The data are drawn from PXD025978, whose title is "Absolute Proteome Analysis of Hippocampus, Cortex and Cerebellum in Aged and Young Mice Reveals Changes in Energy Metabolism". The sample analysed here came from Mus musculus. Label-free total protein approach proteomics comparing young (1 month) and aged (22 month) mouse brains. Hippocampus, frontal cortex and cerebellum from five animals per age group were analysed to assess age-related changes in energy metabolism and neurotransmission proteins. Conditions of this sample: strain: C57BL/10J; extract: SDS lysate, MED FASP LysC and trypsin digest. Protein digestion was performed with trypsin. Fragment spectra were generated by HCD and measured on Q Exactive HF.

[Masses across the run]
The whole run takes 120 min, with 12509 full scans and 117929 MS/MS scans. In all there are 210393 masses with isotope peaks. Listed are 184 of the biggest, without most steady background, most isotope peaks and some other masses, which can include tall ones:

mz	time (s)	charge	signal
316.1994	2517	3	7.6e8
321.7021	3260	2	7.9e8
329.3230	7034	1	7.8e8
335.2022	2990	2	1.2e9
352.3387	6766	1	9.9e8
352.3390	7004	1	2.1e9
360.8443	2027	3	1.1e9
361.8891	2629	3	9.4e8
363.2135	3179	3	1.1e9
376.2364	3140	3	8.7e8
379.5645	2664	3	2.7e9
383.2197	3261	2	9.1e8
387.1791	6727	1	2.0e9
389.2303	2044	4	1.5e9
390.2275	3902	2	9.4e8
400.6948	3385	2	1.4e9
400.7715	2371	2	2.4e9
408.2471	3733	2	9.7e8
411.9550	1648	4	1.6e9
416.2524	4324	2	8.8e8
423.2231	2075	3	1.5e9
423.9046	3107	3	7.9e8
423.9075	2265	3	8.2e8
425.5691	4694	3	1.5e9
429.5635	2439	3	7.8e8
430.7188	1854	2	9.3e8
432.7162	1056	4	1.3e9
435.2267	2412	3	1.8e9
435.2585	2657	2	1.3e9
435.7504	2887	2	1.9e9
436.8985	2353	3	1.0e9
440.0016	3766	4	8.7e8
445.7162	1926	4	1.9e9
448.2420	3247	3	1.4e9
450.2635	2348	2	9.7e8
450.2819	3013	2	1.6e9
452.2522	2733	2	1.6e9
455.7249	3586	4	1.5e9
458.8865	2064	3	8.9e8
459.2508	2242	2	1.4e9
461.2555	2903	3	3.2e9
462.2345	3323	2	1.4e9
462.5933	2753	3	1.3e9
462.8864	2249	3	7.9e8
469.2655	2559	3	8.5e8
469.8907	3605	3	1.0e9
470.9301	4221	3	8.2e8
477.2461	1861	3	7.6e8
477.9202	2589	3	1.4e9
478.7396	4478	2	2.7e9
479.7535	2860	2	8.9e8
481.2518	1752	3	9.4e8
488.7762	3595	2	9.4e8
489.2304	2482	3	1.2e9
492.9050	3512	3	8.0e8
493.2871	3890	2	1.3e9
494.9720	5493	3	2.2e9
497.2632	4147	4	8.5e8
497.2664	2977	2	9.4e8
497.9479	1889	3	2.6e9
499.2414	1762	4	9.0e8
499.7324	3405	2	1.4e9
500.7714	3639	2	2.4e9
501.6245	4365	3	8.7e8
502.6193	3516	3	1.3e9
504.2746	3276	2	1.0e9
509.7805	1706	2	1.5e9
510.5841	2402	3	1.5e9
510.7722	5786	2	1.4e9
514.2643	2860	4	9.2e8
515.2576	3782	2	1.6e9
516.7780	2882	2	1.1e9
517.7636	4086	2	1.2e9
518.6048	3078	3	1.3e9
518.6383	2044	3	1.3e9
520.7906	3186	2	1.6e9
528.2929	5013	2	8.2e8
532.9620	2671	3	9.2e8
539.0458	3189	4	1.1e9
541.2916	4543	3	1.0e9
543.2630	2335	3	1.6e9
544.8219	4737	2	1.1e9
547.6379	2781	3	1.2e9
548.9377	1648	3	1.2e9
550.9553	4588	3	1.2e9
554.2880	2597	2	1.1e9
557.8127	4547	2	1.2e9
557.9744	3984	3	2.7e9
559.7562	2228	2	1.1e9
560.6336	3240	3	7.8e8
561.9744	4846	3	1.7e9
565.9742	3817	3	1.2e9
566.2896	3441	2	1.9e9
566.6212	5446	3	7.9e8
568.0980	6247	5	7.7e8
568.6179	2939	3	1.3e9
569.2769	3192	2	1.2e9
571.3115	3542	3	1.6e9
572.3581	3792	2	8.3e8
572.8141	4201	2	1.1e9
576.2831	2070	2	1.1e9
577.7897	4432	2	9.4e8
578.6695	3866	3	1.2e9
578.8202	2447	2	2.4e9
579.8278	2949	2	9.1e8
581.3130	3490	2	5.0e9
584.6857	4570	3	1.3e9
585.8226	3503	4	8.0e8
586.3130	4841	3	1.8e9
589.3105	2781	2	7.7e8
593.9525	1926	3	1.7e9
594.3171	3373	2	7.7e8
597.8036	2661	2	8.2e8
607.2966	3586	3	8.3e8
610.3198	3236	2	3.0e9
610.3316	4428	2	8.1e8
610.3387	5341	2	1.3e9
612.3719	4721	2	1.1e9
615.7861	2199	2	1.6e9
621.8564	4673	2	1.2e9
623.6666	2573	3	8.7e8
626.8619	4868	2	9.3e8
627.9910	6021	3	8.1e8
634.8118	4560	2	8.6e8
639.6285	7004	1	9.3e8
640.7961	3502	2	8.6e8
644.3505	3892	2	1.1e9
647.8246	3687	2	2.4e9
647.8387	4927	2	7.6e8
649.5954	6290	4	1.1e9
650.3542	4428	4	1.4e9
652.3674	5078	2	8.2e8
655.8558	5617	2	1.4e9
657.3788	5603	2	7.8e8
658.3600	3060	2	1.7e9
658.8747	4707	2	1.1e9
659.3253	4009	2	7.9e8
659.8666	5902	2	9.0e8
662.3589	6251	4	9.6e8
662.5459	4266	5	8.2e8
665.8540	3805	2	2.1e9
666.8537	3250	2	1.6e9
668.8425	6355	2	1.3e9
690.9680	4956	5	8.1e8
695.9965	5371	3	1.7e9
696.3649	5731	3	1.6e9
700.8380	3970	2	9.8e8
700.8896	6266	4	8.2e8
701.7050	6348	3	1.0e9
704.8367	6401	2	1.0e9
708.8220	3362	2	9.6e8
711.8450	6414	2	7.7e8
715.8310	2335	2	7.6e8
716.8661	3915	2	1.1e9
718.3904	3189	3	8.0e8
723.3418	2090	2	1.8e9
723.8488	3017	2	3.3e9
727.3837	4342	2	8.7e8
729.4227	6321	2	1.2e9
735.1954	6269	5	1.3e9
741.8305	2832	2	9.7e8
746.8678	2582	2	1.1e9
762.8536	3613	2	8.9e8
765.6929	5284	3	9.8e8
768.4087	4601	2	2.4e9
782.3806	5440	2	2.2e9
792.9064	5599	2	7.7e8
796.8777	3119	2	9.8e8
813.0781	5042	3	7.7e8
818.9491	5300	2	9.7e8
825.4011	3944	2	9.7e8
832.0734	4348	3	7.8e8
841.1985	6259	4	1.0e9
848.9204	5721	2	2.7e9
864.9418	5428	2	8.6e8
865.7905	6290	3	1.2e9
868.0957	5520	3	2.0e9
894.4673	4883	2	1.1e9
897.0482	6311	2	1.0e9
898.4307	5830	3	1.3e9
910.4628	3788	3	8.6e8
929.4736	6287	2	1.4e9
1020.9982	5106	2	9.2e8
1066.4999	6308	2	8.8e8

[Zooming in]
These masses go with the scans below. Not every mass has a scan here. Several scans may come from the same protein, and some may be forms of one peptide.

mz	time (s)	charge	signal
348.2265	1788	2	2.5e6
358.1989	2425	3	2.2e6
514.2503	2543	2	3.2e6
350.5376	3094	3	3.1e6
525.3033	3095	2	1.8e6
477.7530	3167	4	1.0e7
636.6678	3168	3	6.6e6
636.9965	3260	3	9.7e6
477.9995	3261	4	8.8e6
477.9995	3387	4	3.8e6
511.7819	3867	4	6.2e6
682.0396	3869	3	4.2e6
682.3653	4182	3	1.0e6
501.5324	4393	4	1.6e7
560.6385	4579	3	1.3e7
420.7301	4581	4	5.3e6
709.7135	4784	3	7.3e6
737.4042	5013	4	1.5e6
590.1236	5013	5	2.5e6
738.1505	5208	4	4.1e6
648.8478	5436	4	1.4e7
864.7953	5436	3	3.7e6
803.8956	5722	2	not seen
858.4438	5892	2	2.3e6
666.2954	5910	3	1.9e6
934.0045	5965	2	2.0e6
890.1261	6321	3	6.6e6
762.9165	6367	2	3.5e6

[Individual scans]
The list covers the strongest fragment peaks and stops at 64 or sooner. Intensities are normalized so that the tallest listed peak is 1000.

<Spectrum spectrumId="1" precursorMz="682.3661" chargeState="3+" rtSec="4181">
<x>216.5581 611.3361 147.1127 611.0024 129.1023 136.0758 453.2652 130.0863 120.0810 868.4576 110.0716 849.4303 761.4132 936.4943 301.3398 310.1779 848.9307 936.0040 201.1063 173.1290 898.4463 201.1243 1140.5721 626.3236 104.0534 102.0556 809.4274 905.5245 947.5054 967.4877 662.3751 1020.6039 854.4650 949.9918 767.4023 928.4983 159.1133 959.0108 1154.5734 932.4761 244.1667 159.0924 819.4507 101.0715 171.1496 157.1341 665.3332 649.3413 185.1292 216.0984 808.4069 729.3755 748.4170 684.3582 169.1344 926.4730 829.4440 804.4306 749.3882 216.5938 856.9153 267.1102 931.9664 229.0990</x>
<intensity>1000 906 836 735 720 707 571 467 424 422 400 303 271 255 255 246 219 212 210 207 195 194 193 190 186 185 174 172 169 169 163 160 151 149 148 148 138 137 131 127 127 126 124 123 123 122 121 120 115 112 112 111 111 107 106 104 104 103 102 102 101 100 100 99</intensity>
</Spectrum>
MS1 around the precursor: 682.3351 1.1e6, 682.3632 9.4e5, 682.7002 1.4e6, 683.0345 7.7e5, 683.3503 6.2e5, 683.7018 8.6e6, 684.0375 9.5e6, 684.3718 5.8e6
Explained peaks:
611.34,y15^3+i
147.11,y1
611.00,y15^3
129.10,y1-H2O
136.08,immonium Y
453.27,y7^2
130.09,y1-NH3
868.46,b15^2
310.18,y2
898.45,b8
1140.57,b10
104.05,immonium M
102.06,immonium E
809.43,y13^2
905.52,y7
949.99,b16^2
767.40,b7
101.07,immonium Q
649.34,y16^3
804.43,b14^2
749.39,b7-H2O
Peptide: VN[Deamidated]GRPLEMIEPRTLQYK
Estimated confidence: low

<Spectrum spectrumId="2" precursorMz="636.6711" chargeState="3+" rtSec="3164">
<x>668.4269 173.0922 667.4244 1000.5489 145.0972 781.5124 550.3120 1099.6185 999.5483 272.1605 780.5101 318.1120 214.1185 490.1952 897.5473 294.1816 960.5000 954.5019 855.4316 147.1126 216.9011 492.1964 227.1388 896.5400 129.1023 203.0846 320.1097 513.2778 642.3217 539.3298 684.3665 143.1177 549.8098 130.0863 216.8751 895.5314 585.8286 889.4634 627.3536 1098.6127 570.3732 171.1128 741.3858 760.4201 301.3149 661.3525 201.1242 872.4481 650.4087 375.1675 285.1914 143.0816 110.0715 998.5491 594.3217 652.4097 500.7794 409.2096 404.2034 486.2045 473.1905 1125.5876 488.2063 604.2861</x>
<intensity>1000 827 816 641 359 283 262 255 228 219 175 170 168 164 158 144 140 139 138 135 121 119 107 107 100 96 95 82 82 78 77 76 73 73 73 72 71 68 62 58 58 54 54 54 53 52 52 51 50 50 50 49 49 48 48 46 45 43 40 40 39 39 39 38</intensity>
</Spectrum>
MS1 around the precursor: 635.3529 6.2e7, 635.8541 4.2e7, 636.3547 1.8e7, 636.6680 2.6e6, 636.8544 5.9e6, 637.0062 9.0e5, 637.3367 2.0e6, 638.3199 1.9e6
Explained peaks:
954.50,b9
855.43,y8
147.11,y1
129.10,y1-H2O
513.28,y5
642.32,y6
684.37,b6
130.09,y1-NH3
741.39,y7
872.45,b17-H2O^2
110.07,immonium H
Peptide: GDRILEVNGVNVEGATHK
Estimated confidence: fairly high
Apparently also in the isolation window: TAVCDIPPRGLK (2+), giving b2 173.09, b3 272.16, b4 375.17, b5 490.20, y5 570.37, y6 667.42, y7 780.51, y8 895.53, y9 998.55

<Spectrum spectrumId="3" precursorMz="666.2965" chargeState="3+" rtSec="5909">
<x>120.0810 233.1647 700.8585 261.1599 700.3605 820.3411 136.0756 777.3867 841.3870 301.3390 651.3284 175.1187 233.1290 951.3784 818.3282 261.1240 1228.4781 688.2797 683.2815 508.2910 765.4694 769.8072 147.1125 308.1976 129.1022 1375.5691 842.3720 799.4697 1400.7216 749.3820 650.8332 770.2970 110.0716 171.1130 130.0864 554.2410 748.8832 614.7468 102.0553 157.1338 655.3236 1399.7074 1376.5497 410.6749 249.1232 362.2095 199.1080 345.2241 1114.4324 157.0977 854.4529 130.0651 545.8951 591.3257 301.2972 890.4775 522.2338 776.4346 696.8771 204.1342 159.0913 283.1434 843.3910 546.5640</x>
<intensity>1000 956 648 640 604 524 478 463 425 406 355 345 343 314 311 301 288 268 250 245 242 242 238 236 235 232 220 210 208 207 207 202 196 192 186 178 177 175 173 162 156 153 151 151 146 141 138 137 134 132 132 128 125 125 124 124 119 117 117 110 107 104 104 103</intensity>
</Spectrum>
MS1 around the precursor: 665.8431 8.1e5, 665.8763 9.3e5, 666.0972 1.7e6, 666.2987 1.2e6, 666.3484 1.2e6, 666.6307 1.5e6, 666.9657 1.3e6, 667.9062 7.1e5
Explained peaks:
120.08,immonium F
233.16,a2
261.16,b2
820.34,y6
136.08,immonium Y
175.12,y1
233.13,internal PY-CO
951.38,y7
818.33,y12^2
261.12,internal PY
1228.48,y9
688.28,y10^2
683.28,y5
769.81,y11^2
1375.57,y10
110.07,immonium H
171.11,internal TP-CO
554.24,y4
614.75,y9^2
102.06,immonium E
410.67,y6^2
249.12,internal FT
362.21,b3
199.11,internal TP
1114.43,y8
545.90,y12^3
522.23,internal PYFN
Peptide: IFTPYFNYMHECFER
Estimated confidence: high

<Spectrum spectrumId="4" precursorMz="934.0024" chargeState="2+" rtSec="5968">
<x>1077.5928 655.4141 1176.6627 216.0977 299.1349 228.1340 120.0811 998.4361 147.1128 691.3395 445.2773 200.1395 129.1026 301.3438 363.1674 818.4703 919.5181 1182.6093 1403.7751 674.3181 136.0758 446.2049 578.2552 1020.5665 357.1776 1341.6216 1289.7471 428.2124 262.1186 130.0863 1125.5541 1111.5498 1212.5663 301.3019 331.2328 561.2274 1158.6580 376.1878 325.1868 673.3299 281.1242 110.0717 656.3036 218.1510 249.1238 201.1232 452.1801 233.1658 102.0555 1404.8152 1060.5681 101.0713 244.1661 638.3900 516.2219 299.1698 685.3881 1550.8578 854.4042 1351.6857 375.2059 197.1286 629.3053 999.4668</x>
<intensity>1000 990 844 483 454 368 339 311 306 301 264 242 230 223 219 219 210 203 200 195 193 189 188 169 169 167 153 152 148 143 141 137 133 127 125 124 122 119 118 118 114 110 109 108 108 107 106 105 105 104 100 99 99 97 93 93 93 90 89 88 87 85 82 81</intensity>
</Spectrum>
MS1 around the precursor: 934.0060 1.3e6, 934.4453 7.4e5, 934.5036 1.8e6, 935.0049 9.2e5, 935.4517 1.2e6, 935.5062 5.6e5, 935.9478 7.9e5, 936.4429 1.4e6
Explained peaks:
1077.59,y10
655.41,y6
1176.66,y11
216.10,b2
299.13,b3-H2O
120.08,immonium F
147.11,y1
691.34,b6
445.28,y4
200.14,y2-H2O
129.10,y1-H2O
363.17,internal TFN
818.47,y7
919.52,y8
1403.78,y13
674.32,b6-NH3
136.08,immonium Y
446.20,b4-H2O
578.26,b5
1020.57,y9
1289.75,y12
262.12,internal FN
130.09,y1-NH3
331.23,y3
561.23,b5-NH3
1158.66,y11-H2O
325.19,internal PIN
673.33,b6-H2O
218.15,y2
249.12,internal TF
201.12,y2-NH3
1060.57,y10-NH3
638.39,y6-NH3
299.17,internal NLA
1550.86,y14
Peptide: NTTFNIVGTTYPINLAK
Estimated confidence: high
Apparently also in the isolation window: NLEAVETLGSTSTICSDK (2+), giving b2 228.13, b3 357.18, b4 428.21, y4 452.18, y13 1341.62

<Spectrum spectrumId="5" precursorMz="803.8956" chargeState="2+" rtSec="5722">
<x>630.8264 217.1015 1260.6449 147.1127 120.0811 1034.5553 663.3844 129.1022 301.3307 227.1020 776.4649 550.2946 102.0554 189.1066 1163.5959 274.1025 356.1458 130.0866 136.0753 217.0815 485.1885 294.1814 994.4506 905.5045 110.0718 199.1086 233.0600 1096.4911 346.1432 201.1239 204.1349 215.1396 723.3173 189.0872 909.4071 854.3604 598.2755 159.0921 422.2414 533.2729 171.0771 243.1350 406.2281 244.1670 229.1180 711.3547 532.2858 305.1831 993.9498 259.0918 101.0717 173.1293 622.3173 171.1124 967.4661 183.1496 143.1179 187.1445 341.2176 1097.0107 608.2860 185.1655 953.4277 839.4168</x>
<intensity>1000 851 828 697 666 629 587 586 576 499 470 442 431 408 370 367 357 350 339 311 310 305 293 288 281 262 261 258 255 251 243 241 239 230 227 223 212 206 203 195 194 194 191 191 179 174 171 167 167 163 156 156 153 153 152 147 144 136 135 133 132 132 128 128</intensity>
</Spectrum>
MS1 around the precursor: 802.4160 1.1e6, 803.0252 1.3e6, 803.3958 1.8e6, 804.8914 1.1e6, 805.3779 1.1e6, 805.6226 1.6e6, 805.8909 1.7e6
Explained peaks:
630.83,y10^2
217.10,b2
1260.64,y10
147.11,y1
120.08,immonium F
1034.56,y8
663.38,y5
129.10,y1-H2O
227.10,internal EP
776.46,y6
550.29,y4
102.06,immonium E
189.11,a2
1163.60,y9
356.15,internal EPE
130.09,y1-NH3
485.19,internal EPEE
294.18,y2
905.50,y7
199.11,internal EP-CO
233.06,internal CE
346.14,b3
215.14,internal EL-CO
598.28,internal PEEEL
422.24,y3
533.27,y4-NH3
243.14,internal EL
711.35,internal PEEELL
532.29,y4-H2O
259.09,internal EE
101.07,immonium Q
622.32,y10-NH3^2
Peptide: LCEPEEELLQQFK isolated at M+1
Estimated confidence: high

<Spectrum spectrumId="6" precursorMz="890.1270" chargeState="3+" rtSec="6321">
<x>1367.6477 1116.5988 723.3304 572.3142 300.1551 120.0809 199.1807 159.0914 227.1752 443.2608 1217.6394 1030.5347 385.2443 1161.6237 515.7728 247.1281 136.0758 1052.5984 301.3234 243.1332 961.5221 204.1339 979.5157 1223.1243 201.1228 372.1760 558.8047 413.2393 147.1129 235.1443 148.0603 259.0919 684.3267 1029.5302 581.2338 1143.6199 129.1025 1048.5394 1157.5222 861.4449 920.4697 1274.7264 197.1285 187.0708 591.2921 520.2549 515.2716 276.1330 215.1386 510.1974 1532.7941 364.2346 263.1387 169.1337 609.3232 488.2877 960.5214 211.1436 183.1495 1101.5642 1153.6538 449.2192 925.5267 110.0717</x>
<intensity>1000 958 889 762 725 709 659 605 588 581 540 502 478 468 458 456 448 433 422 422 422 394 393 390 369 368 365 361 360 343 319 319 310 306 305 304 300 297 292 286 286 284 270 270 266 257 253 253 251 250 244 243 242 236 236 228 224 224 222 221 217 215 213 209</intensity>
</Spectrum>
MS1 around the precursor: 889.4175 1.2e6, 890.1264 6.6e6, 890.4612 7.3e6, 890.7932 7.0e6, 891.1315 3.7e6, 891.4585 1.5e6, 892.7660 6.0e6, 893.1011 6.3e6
Explained peaks:
1116.60,y10
120.08,immonium F
159.09,immonium W
1217.64,y11
1030.53,y20-H2O^2
136.08,immonium Y
1052.60,y10-CH4SO
204.13,y2
558.80,y10^2
147.11,y1
235.14,a2
129.10,y1-H2O
920.47,y8
591.29,b5
520.25,b4
263.14,b2
609.32,y11^2
1101.56,y22-H2O^2
449.22,b3
Peptide: YVWAATAGGVFQSITPVEIDM[Oxidation]IVGK
Estimated confidence: fairly high

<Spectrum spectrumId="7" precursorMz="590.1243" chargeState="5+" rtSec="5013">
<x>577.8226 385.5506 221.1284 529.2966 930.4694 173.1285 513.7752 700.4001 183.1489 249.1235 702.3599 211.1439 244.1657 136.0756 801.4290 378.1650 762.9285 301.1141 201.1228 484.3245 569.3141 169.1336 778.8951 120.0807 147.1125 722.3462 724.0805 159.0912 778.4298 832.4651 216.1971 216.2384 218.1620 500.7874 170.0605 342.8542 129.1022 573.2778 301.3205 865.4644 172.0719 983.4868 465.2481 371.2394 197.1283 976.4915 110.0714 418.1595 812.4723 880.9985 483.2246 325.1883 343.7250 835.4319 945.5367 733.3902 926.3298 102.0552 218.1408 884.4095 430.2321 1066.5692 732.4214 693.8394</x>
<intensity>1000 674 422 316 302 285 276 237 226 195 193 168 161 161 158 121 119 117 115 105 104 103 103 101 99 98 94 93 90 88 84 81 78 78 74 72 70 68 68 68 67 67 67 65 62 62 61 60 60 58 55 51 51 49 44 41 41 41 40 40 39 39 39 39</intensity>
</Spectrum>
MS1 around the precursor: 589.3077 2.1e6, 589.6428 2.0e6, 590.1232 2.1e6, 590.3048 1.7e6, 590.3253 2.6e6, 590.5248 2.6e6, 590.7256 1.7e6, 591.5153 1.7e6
Explained peaks:
577.82,y12^2
385.55,y12^3
529.30,y11^2
173.13,a2
700.40,y21^3
183.15,internal PL-CO
211.14,internal PL
136.08,immonium Y
762.93,y16^2
301.11,internal NGE
201.12,b2
569.31,y12-NH3^2
147.11,y1
724.08,y22^3
778.43,y23^3
500.79,y10^2
129.10,y1-H2O
172.07,internal NG
110.07,immonium H
812.47,y17^2
881.00,y18^2
483.22,b5-H2O
325.19,internal LPGG
343.73,y6^2
102.06,immonium E
Peptide: SINGELYAPLQHVSAVLPGGAADRAGVRK
Estimated confidence: fairly high

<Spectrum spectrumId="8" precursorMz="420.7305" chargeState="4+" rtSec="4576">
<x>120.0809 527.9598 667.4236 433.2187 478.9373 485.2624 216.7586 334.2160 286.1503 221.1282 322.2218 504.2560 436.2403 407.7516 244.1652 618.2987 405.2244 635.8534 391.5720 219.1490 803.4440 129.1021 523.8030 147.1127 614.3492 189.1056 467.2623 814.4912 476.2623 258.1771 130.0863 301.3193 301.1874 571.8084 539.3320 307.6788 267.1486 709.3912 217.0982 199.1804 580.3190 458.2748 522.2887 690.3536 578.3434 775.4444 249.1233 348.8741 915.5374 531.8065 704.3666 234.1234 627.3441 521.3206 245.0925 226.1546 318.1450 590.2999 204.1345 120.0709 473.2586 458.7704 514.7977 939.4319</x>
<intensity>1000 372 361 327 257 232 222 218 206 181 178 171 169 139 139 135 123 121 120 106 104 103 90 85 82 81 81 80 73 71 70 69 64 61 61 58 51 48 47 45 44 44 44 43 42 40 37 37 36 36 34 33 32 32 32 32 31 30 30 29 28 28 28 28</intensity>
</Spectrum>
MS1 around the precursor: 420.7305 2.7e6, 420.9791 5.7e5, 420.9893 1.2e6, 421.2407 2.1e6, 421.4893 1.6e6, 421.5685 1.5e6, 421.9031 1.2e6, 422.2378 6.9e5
Explained peaks:
120.08,immonium F
667.42,y6
433.22,b3
334.22,y6^2
286.15,b2
221.13,internal FT-CO
504.26,b4
407.75,y7^2
618.30,b5
405.22,a3
129.10,y1-H2O
147.11,y1
814.49,y7
476.26,a4
130.09,y1-NH3
301.19,y3
580.32,y10-NH3^2
458.27,y8^2
249.12,internal FT
915.54,y8
531.81,y9^2
521.32,internal PRLPG
590.30,a5
204.13,y2
Peptide: REFANFTFPRLPGK
Estimated confidence: high

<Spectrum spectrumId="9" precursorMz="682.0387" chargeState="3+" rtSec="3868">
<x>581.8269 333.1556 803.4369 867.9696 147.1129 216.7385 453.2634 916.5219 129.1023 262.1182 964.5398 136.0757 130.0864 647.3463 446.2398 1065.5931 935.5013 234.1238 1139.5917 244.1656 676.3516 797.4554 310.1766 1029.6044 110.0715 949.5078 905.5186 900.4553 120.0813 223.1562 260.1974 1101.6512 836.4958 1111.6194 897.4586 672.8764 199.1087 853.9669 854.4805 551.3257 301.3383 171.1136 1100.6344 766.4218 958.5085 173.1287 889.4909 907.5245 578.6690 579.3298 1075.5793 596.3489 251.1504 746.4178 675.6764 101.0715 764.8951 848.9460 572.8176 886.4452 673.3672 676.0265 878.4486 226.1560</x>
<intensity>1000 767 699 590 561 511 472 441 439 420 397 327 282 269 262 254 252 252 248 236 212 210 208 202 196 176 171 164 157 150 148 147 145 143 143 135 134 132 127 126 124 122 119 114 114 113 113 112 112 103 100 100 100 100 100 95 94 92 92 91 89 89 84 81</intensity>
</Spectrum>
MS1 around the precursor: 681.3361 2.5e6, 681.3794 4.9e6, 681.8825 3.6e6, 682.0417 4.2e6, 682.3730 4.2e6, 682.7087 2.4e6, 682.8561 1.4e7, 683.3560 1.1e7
Explained peaks:
867.97,b15^2
147.11,y1
453.26,y7^2
129.10,y1-H2O
136.08,immonium Y
130.09,y1-NH3
1139.59,b10
310.18,y2
949.51,b16^2
905.52,y7
897.46,b8
551.33,y4
766.42,b7
596.35,internal PRTLQ
101.07,immonium Q
676.03,precursor-H2O^3
Peptide: VNGRPLEMIEPRTLQYK
Estimated confidence: fairly high

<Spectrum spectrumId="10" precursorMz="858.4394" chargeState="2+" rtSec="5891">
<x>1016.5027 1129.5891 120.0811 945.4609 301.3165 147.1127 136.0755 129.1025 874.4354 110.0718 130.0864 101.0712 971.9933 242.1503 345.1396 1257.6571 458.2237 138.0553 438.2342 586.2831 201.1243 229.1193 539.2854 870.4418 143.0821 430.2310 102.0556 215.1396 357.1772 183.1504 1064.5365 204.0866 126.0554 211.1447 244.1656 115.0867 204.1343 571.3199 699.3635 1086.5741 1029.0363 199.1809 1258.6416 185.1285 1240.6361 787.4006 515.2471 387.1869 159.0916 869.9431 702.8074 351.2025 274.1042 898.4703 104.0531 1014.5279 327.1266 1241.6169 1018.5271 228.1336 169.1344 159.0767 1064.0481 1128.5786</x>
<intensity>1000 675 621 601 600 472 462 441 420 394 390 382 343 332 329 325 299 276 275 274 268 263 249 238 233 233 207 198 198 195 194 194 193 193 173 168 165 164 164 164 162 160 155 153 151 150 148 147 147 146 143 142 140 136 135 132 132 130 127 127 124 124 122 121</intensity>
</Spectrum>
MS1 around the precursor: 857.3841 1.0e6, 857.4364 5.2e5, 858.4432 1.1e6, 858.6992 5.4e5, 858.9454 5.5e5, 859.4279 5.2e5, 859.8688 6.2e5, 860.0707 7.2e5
Explained peaks:
147.11,y1
129.10,y1-H2O
130.09,y1-NH3
101.07,a1
345.14,b3
458.22,b4
430.23,a4
102.06,immonium E
699.36,b6
1240.64,y10-H2O
327.13,b3-H2O
1241.62,y10-NH3
Peptide: QTDLLQEELKQENK
Estimated confidence: very low

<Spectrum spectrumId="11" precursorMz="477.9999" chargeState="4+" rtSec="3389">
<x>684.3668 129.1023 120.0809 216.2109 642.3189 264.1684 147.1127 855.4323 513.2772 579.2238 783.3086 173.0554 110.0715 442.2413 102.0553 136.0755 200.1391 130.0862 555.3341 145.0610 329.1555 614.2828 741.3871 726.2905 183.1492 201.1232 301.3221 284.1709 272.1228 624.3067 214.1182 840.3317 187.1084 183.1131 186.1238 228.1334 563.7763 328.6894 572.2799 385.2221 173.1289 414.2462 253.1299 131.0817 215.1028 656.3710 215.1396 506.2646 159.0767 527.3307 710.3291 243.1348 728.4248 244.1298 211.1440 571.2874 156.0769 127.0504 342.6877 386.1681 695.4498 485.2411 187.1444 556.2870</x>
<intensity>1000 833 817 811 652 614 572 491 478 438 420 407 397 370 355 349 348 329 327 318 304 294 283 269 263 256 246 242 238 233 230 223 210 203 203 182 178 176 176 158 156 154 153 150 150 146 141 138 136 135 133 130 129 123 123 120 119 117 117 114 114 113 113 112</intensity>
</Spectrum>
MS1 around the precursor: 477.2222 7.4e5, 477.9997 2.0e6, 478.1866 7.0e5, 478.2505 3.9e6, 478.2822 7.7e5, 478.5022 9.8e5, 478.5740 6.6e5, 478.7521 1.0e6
Relative to scan 2, the neutral mass is about 0.98 Da heavier. The peaks in common include scan 2's b6, y1, y5, y6, y7 and y8.
Explained peaks:
684.37,b6
129.10,y1-H2O
642.32,y6
147.11,y1
855.43,y8
513.28,y5
173.06,b2
110.07,immonium H
442.24,b4
102.06,immonium E
130.09,y1-NH3
145.06,a2
329.16,b3
741.39,y7
284.17,y2
272.12,internal VN[Deamidated]G
624.31,y6-H2O
563.78,y11^2
385.22,y3
414.25,a4
656.37,a6
506.26,y10^2
156.08,b3-H2O^2
342.69,b6^2
386.17,internal N[Deamidated]GVN
Peptide: GDRILEVN[Deamidated]GVNVEGATHK
Estimated confidence: high

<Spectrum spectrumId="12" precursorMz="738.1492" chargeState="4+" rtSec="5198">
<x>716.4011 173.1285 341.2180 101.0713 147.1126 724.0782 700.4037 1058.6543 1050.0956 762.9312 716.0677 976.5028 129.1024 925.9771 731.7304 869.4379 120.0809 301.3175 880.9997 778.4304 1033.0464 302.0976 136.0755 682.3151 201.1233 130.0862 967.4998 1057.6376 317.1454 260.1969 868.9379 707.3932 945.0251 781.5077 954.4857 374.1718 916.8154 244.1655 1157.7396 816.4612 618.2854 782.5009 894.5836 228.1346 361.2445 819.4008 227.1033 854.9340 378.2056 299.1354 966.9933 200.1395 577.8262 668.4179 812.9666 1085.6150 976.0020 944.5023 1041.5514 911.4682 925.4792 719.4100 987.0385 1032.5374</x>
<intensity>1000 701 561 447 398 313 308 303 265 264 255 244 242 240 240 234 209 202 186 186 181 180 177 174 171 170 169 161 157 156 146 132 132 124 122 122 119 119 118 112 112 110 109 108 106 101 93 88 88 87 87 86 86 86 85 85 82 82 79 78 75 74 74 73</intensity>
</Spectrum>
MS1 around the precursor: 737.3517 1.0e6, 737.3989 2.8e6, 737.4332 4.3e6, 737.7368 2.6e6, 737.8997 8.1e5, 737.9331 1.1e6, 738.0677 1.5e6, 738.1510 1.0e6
Explained peaks:
173.13,a2
101.07,immonium Q
147.11,y1
724.08,y22^3
700.40,y21^3
1050.10,y21^2
762.93,y16^2
129.10,y1-H2O
881.00,y18^2
778.43,y23^3
302.10,internal N[Deamidated]GE
136.08,immonium Y
201.12,b2
130.09,y1-NH3
945.03,y19^2
228.13,internal AGV
577.83,y12^2
1085.62,y22^2
719.41,y15^2
Peptide: SIN[Deamidated]GELYAPLQHVSAVLPGGAADRAGVRK isolated at M+2
Estimated confidence: fairly high

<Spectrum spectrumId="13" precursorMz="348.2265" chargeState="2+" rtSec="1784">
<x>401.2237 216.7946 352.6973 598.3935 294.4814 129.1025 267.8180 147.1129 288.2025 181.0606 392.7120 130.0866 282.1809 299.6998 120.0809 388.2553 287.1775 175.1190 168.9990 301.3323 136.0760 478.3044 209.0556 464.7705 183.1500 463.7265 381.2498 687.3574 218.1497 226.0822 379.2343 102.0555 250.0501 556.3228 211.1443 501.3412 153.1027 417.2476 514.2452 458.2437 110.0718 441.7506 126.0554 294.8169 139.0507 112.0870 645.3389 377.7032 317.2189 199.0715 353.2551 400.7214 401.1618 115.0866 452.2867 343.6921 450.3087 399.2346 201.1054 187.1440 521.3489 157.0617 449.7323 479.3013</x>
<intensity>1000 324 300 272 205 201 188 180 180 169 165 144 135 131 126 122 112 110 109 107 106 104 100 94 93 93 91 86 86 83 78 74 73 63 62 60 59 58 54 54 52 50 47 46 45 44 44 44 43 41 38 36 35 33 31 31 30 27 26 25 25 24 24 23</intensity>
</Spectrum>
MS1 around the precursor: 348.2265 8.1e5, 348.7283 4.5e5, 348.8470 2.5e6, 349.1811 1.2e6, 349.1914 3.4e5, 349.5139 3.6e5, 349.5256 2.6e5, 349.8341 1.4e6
Explained peaks:
129.10,y1-H2O
147.11,y1
130.09,y1-NH3
282.18,b3
478.30,b5
218.15,y2
379.23,b4
317.22,y3
450.31,a5
Peptide: APLPVAK
Estimated confidence: low
Other candidates: PALPVAK (very low); LPVAAPK (very low)

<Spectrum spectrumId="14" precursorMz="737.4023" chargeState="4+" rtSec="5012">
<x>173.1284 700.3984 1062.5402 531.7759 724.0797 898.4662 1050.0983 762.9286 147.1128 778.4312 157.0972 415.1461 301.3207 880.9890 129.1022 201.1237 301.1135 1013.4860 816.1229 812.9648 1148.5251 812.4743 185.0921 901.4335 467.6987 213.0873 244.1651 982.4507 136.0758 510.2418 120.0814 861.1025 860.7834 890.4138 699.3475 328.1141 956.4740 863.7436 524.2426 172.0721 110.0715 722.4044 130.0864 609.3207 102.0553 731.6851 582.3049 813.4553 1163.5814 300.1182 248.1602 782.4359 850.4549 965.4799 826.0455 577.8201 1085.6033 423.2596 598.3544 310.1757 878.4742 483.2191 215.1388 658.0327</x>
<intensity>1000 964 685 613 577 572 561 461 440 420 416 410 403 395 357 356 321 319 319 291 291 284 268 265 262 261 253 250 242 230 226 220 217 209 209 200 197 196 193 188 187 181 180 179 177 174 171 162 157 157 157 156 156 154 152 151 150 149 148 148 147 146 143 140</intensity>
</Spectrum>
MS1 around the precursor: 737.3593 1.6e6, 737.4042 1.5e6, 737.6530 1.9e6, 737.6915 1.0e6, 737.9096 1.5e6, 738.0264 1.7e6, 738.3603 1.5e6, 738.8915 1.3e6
The same neutral mass as scan 7, at another charge and at about the same time. Recurring here: that scan's y1, y12^2, y16^2, y17^2, y18^2, y21^3, y22^3 and y23^3.
Explained peaks:
173.13,a2
700.40,y21^3
724.08,y22^3
1050.10,y21^2
762.93,y16^2
147.11,y1
778.43,y23^3
880.99,y18^2
129.10,y1-H2O
201.12,b2
301.11,internal NGE
816.12,y24^3
812.47,y17^2
136.08,immonium Y
110.07,immonium H
130.09,y1-NH3
102.06,immonium E
577.82,y12^2
1085.60,y22^2
483.22,b5-H2O
Peptide: SINGELYAPLQHVSAVLPGGAADRAGVRK
Estimated confidence: fairly high

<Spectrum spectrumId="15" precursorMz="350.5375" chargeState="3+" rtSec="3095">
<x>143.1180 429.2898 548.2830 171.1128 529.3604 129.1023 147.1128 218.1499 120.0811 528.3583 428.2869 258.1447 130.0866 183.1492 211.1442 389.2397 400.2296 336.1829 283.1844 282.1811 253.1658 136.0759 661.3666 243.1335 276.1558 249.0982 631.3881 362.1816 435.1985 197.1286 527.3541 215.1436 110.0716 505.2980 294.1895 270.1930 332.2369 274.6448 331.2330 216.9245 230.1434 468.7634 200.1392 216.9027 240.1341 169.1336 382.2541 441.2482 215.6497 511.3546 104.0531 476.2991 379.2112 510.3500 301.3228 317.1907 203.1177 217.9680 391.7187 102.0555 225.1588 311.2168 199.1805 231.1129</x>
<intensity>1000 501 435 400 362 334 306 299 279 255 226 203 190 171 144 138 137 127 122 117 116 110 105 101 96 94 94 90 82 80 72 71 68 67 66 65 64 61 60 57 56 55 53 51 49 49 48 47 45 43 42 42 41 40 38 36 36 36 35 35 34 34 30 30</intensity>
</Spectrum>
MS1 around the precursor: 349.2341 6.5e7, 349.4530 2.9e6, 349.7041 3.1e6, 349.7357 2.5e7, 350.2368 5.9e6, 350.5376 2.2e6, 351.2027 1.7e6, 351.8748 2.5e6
Explained peaks:
129.10,y1-H2O
147.11,y1
258.14,y2-H2O
130.09,y1-NH3
389.24,y3
136.08,immonium Y
661.37,b5
276.16,y2
468.76,y7^2
102.06,immonium E
Peptide: LYRVEIEK
Estimated confidence: fairly high

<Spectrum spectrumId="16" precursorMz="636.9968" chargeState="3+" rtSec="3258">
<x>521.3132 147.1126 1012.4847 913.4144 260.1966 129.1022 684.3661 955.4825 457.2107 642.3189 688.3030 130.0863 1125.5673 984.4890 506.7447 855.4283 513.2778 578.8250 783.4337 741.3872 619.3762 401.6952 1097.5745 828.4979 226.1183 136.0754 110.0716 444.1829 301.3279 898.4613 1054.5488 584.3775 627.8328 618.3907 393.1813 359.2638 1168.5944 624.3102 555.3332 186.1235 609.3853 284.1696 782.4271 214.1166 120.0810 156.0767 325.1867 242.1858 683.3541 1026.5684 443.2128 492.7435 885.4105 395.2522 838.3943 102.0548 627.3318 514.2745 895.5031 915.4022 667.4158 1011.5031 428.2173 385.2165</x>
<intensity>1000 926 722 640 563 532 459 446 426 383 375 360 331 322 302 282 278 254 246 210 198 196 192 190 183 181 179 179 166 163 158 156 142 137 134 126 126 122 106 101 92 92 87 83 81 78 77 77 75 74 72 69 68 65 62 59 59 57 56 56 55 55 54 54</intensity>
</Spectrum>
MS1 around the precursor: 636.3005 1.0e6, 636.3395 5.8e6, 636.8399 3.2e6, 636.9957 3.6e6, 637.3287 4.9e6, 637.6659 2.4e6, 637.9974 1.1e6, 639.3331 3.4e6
Same neutral mass as scan 11, in a different charge state, but 2 min earlier. Recurring here: that scan's b6, y1, y2, y3, y5, y6, y7 and y8.
Explained peaks:
147.11,y1
129.10,y1-H2O
684.37,b6
955.48,b9
642.32,y6
130.09,y1-NH3
855.43,y8
513.28,y5
783.43,b7
741.39,y7
110.07,immonium H
898.46,b8
1054.55,b10
1168.59,b11
624.31,y6-H2O
284.17,y2
156.08,b3-H2O^2
102.05,immonium E
428.22,y8^2
385.22,y3
Peptide: GDRILEVN[Deamidated]GVNVEGATHK
Estimated confidence: high

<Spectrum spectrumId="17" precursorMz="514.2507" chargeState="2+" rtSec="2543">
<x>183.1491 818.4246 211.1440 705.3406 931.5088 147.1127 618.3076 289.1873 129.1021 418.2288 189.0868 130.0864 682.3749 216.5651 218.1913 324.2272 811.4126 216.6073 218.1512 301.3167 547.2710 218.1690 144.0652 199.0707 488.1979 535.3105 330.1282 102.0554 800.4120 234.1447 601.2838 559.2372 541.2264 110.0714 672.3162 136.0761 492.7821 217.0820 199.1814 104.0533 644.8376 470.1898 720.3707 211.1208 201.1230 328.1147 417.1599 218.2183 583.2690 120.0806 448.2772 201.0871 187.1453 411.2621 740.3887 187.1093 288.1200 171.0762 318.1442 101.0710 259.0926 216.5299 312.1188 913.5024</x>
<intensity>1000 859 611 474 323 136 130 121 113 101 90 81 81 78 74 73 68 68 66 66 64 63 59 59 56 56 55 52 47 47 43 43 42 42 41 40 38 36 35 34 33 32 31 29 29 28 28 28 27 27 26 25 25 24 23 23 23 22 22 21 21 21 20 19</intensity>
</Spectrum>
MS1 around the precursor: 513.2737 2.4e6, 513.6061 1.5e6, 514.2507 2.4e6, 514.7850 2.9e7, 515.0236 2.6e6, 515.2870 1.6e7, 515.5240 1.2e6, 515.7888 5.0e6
Explained peaks:
147.11,y1
129.10,y1-H2O
189.09,a2
130.09,y1-NH3
682.37,y6
811.41,y7
199.07,b2-H2O
535.31,y5
102.06,immonium E
234.14,y2
217.08,b2
328.11,b3-H2O
120.08,immonium F
448.28,y4
Peptide: DTEFSTISK
Estimated confidence: fairly high

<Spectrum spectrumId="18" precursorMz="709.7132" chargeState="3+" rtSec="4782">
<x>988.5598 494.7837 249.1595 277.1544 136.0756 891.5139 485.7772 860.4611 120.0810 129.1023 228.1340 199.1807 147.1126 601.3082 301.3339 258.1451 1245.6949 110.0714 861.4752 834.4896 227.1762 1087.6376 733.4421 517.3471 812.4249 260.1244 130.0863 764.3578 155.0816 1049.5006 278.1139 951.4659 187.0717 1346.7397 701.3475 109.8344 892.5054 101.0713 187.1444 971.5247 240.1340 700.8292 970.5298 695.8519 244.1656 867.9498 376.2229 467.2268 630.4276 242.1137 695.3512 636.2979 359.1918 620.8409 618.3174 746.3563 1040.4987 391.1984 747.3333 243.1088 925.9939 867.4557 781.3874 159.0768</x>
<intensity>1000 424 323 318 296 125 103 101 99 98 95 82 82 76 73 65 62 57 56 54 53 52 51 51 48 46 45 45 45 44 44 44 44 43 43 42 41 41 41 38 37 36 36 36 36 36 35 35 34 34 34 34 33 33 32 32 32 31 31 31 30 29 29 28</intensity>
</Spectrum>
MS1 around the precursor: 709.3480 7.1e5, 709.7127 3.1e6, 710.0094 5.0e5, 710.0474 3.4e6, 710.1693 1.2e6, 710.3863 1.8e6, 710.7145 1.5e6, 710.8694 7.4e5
Explained peaks:
988.56,y9
494.78,y9^2
249.16,a2
277.15,b2
136.08,immonium Y
891.51,y8
485.78,y9-H2O^2
129.10,y1-H2O
228.13,internal VQ
147.11,y1
601.31,b5-NH3
258.15,internal SAV
1245.69,y12
834.49,y7
1087.64,y10
733.44,y6
517.35,y4
812.42,y15^2
260.12,internal TSA
130.09,y1-NH3
764.36,b6-NH3
155.08,internal PG
278.11,internal NY
951.47,b8-H2O
1346.74,y13
101.07,immonium Q
971.52,y9-NH3
240.13,internal SAV-H2O
867.95,y16-NH3^2
376.22,b3
630.43,y5
242.11,internal TSA-H2O
359.19,internal TSAV
618.32,b5
1040.50,b9
391.20,internal YVQ
243.11,internal QN
925.99,y17^2
867.46,y16-H2O^2
781.39,b6
159.08,internal SA
Peptide: LYVQNYTSAVPGTCLTIRK
Estimated confidence: high

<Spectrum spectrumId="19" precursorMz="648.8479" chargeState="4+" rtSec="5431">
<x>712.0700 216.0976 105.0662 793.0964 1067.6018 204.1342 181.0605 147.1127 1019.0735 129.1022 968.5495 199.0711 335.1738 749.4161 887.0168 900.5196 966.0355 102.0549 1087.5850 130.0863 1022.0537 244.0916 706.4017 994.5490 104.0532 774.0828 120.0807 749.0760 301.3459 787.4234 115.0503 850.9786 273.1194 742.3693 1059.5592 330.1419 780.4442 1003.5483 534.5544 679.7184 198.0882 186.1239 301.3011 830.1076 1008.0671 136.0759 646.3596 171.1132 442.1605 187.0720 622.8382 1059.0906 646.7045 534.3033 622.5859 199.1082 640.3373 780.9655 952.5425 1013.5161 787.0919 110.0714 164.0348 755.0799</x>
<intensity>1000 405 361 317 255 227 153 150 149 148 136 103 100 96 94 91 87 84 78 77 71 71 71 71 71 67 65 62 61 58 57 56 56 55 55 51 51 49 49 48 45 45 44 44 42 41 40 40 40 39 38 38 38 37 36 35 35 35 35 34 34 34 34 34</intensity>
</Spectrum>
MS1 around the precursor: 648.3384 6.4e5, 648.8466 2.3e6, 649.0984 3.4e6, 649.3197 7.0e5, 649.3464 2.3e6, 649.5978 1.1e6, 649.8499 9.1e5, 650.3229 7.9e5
Explained peaks:
712.07,y20^3
216.10,b2
793.10,y23^3
1067.60,y20^2
204.13,y2
147.11,y1
1019.07,y19^2
129.10,y1-H2O
968.55,y18^2
199.07,b2-NH3
335.17,y3
887.02,y17^2
102.05,immonium E
130.09,y1-NH3
244.09,internal GGE
104.05,immonium M
774.08,y22^3
120.08,immonium F
115.05,internal GG
273.12,b3
330.14,b4
679.72,y19^3
198.09,b2-H2O
186.12,y2-H2O
136.08,immonium Y
171.11,internal VA
442.16,b5-NH3
187.07,internal GE
1059.09,y20-NH3^2
199.11,internal PT
755.08,y21^3
Peptide: SQGGEPTYNVAVGRAGRVLVFVMGK
Estimated confidence: fairly high

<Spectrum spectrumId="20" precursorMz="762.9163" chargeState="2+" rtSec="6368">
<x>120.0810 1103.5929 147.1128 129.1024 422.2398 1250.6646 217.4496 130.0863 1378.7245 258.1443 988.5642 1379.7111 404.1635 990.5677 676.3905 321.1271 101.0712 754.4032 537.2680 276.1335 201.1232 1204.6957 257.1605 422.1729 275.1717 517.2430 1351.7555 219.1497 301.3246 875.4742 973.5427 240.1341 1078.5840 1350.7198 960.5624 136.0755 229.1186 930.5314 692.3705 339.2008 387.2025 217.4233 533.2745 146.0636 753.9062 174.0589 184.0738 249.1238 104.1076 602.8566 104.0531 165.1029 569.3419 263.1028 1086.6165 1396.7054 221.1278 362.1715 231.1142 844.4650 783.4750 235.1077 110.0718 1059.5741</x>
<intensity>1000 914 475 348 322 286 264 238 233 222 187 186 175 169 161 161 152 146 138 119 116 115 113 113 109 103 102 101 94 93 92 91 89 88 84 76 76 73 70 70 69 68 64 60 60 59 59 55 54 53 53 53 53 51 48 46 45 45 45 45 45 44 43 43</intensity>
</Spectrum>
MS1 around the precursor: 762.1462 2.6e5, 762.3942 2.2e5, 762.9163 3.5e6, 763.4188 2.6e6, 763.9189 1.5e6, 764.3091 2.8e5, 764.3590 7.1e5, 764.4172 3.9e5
Explained peaks:
120.08,immonium F
1103.59,b9
147.11,y1
129.10,y1-H2O
422.24,y3
1250.66,b10
130.09,y1-NH3
1378.72,b11
258.14,y2-NH3
988.56,b8
404.16,b3-H2O
990.57,y8
676.39,y11^2
321.13,b2
101.07,immonium Q
754.40,precursor-NH3^2
537.27,y4
276.13,internal FQ
201.12,internal LD-CO
1204.70,y10
257.16,y2-H2O
422.17,b3
275.17,y2
517.24,b4-H2O
875.47,b7
973.54,y8-NH3
1350.72,a11
229.12,internal LD
146.06,a1
753.91,precursor-H2O^2
174.06,b1
249.12,internal FT
602.86,y10^2
104.05,immonium M
263.10,internal DF
1086.62,y9-NH3
221.13,internal FT-CO
231.11,internal FT-H2O
235.11,internal DF-CO
Peptide: [Acetyl]-MFTLARLLDFQK
Estimated confidence: high

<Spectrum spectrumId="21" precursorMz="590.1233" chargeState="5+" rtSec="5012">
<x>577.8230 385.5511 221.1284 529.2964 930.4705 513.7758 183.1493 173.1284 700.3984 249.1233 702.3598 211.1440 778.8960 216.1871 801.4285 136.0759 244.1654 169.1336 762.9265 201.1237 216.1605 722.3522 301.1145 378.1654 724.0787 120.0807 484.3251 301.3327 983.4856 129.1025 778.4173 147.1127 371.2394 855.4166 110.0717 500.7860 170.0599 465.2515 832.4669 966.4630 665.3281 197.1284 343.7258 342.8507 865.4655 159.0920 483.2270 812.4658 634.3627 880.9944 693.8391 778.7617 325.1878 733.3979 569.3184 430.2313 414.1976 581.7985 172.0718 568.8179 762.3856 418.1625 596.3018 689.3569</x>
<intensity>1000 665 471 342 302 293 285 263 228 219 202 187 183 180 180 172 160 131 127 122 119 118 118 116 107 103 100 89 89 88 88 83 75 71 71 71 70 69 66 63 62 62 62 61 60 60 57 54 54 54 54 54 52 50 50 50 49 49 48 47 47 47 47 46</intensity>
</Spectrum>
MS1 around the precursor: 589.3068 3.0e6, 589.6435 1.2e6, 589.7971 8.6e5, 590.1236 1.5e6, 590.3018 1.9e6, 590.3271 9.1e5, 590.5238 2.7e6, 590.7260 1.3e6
The same neutral mass as scan 14, at another charge and at about the same time. The peaks in common include scan 14's b2, y1, y12^2, y16^2, y17^2, y18^2, y21^3 and y22^3.
Explained peaks:
577.82,y12^2
385.55,y12^3
529.30,y11^2
183.15,internal PL-CO
173.13,a2
700.40,y21^3
211.14,internal PL
136.08,immonium Y
762.93,y16^2
201.12,b2
301.11,internal NGE
724.08,y22^3
129.10,y1-H2O
147.11,y1
110.07,immonium H
500.79,y10^2
343.73,y6^2
812.47,y17^2
634.36,y13^2
880.99,y18^2
325.19,internal LPGG
569.32,y12-H2O^2+i
414.20,internal INGE
172.07,internal NG
568.82,y12-H2O^2
596.30,b6-H2O
Peptide: SINGELYAPLQHVSAVLPGGAADRAGVRK
Estimated confidence: fairly high

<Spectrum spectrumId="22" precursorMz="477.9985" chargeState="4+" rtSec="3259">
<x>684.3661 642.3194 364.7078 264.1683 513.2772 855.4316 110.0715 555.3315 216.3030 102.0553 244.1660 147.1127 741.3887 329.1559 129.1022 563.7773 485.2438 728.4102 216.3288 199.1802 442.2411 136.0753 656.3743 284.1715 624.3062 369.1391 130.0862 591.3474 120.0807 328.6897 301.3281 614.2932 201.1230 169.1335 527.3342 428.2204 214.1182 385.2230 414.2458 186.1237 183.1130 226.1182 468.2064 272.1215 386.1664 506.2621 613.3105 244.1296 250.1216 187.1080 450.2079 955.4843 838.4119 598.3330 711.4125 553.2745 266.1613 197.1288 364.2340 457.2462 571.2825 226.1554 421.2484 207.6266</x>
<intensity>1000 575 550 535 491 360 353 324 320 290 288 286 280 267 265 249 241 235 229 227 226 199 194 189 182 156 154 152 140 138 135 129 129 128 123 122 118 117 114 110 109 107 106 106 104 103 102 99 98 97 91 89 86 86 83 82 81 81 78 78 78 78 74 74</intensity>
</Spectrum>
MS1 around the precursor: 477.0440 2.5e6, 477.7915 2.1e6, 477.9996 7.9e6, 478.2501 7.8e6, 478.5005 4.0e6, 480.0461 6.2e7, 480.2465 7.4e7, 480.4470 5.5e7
Same neutral mass as scan 16, at another charge and at about the same time. The peaks in common include that scan's y1, y2, y3, y5, y6, y7, y8 and y8^2.
Explained peaks:
684.37,b6
642.32,y6
513.28,y5
855.43,y8
110.07,immonium H
102.06,immonium E
147.11,y1
741.39,y7
329.16,b3
129.10,y1-H2O
563.78,y11^2
442.24,b4
656.37,a6
284.17,y2
624.31,y6-H2O
130.09,y1-NH3
428.22,y8^2
214.12,internal VN
385.22,y3
414.25,a4
186.12,internal VN-CO
272.12,internal VN[Deamidated]G
386.17,internal N[Deamidated]GVN
506.26,y10^2
613.31,y12^2
955.48,b9
838.41,y8-NH3
266.16,y2-H2O
Peptide: GDRILEVN[Deamidated]GVNVEGATHK
Estimated confidence: high

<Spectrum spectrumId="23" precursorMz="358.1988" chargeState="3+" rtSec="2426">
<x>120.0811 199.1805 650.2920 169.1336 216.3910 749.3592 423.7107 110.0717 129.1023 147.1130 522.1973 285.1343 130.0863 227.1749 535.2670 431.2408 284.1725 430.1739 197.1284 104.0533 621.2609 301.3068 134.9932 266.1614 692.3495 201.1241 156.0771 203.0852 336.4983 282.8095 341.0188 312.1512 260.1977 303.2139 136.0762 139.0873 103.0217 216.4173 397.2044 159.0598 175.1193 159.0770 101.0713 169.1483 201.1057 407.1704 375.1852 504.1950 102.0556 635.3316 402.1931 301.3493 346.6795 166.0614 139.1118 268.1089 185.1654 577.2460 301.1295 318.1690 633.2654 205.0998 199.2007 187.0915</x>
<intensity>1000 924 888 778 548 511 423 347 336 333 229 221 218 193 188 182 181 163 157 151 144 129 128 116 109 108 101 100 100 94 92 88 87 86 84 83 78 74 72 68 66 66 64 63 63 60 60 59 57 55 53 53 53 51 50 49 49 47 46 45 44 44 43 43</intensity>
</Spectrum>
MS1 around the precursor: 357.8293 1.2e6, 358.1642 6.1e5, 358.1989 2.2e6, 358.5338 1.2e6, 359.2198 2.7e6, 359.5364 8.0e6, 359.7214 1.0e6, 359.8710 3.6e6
Explained peaks:
199.18,a2
650.29,y5
749.36,y6
423.71,y7^2
129.10,y1-H2O
147.11,y1
130.09,y1-NH3
227.17,b2
535.27,y4
282.81,y7^3
303.21,y2
375.19,y6^2
102.06,immonium E
633.27,y5-NH3
Peptide: LLPVDCERK
Estimated confidence: high

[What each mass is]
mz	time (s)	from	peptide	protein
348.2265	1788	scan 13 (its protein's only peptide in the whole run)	APLPVAK (uncertain)	Med25, if the peptide is right (rests on one peptide)
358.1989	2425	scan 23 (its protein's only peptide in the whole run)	LLPVDCERK	Lemd2 (rests on one peptide)
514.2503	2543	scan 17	DTEFSTISK	Gabra3
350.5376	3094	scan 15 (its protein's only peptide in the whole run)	LYRVEIEK	Serpinb6e (rests on one peptide)
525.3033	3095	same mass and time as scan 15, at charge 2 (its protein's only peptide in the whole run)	LYRVEIEK	Serpinb6e (rests on one peptide)
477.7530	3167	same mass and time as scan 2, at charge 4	GDRILEVNGVNVEGATHK	Snx27
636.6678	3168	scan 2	GDRILEVNGVNVEGATHK	Snx27
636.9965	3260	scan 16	GDRILEVN[Deamidated]GVNVEGATHK	Snx27
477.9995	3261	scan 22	GDRILEVN[Deamidated]GVNVEGATHK	Snx27
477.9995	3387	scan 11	GDRILEVN[Deamidated]GVNVEGATHK	Snx27
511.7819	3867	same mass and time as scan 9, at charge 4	VNGRPLEMIEPRTLQYK	Rps16
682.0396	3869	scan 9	VNGRPLEMIEPRTLQYK	Rps16
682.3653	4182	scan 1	VN[Deamidated]GRPLEMIEPRTLQYK (only a guess)	Rps16, if the peptide is right
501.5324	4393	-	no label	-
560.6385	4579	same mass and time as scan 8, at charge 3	REFANFTFPRLPGK	Snx27
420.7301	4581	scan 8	REFANFTFPRLPGK	Snx27
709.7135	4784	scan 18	LYVQNYTSAVPGTCLTIRK	Snx27
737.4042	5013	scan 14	SINGELYAPLQHVSAVLPGGAADRAGVRK	Snx27
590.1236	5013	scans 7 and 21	SINGELYAPLQHVSAVLPGGAADRAGVRK	Snx27
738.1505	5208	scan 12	SIN[Deamidated]GELYAPLQHVSAVLPGGAADRAGVRK isolated at M+2	Snx27
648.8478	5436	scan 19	SQGGEPTYNVAVGRAGRVLVFVMGK	Pfn2
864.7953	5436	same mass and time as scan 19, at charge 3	SQGGEPTYNVAVGRAGRVLVFVMGK	Pfn2
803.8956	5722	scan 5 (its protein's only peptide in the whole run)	LCEPEEELLQQFK isolated at M+1	Lemd3 (rests on one peptide)
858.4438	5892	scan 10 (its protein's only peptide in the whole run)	QTDLLQEELKQENK (only a guess)	Lhfpl4, if the peptide is right (rests on one peptide)
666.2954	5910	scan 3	IFTPYFNYMHECFER	Snx27
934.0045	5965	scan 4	NTTFNIVGTTYPINLAK	Gabra3
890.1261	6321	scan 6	YVWAATAGGVFQSITPVEIDM[Oxidation]IVGK	Pfn2
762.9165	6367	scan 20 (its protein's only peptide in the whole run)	[Acetyl]-MFTLARLLDFQK	Mmd2 (rests on one peptide)

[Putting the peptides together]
- Scans 2, 3, 7, 8, 11, 12, 14, 16, 18, 21 and 22: 5 peptides of Sorting nexin-27 (Snx27, Q3UHD6). These scans cover residues 67-113, 207-220, 339-357 and 500-514 of its 539 residues.
- Scans 4 and 17: 2 peptides of Gamma-aminobutyric acid receptor subunit alpha-3 (Gabra3, P26049). These scans cover residues 392-417 of its 492 residues.
- Scans 6 and 19: 2 peptides of Profilin-2 (Pfn2, Q9JJV2). These scans cover residues 30-54 and 92-116 of its 140 residues.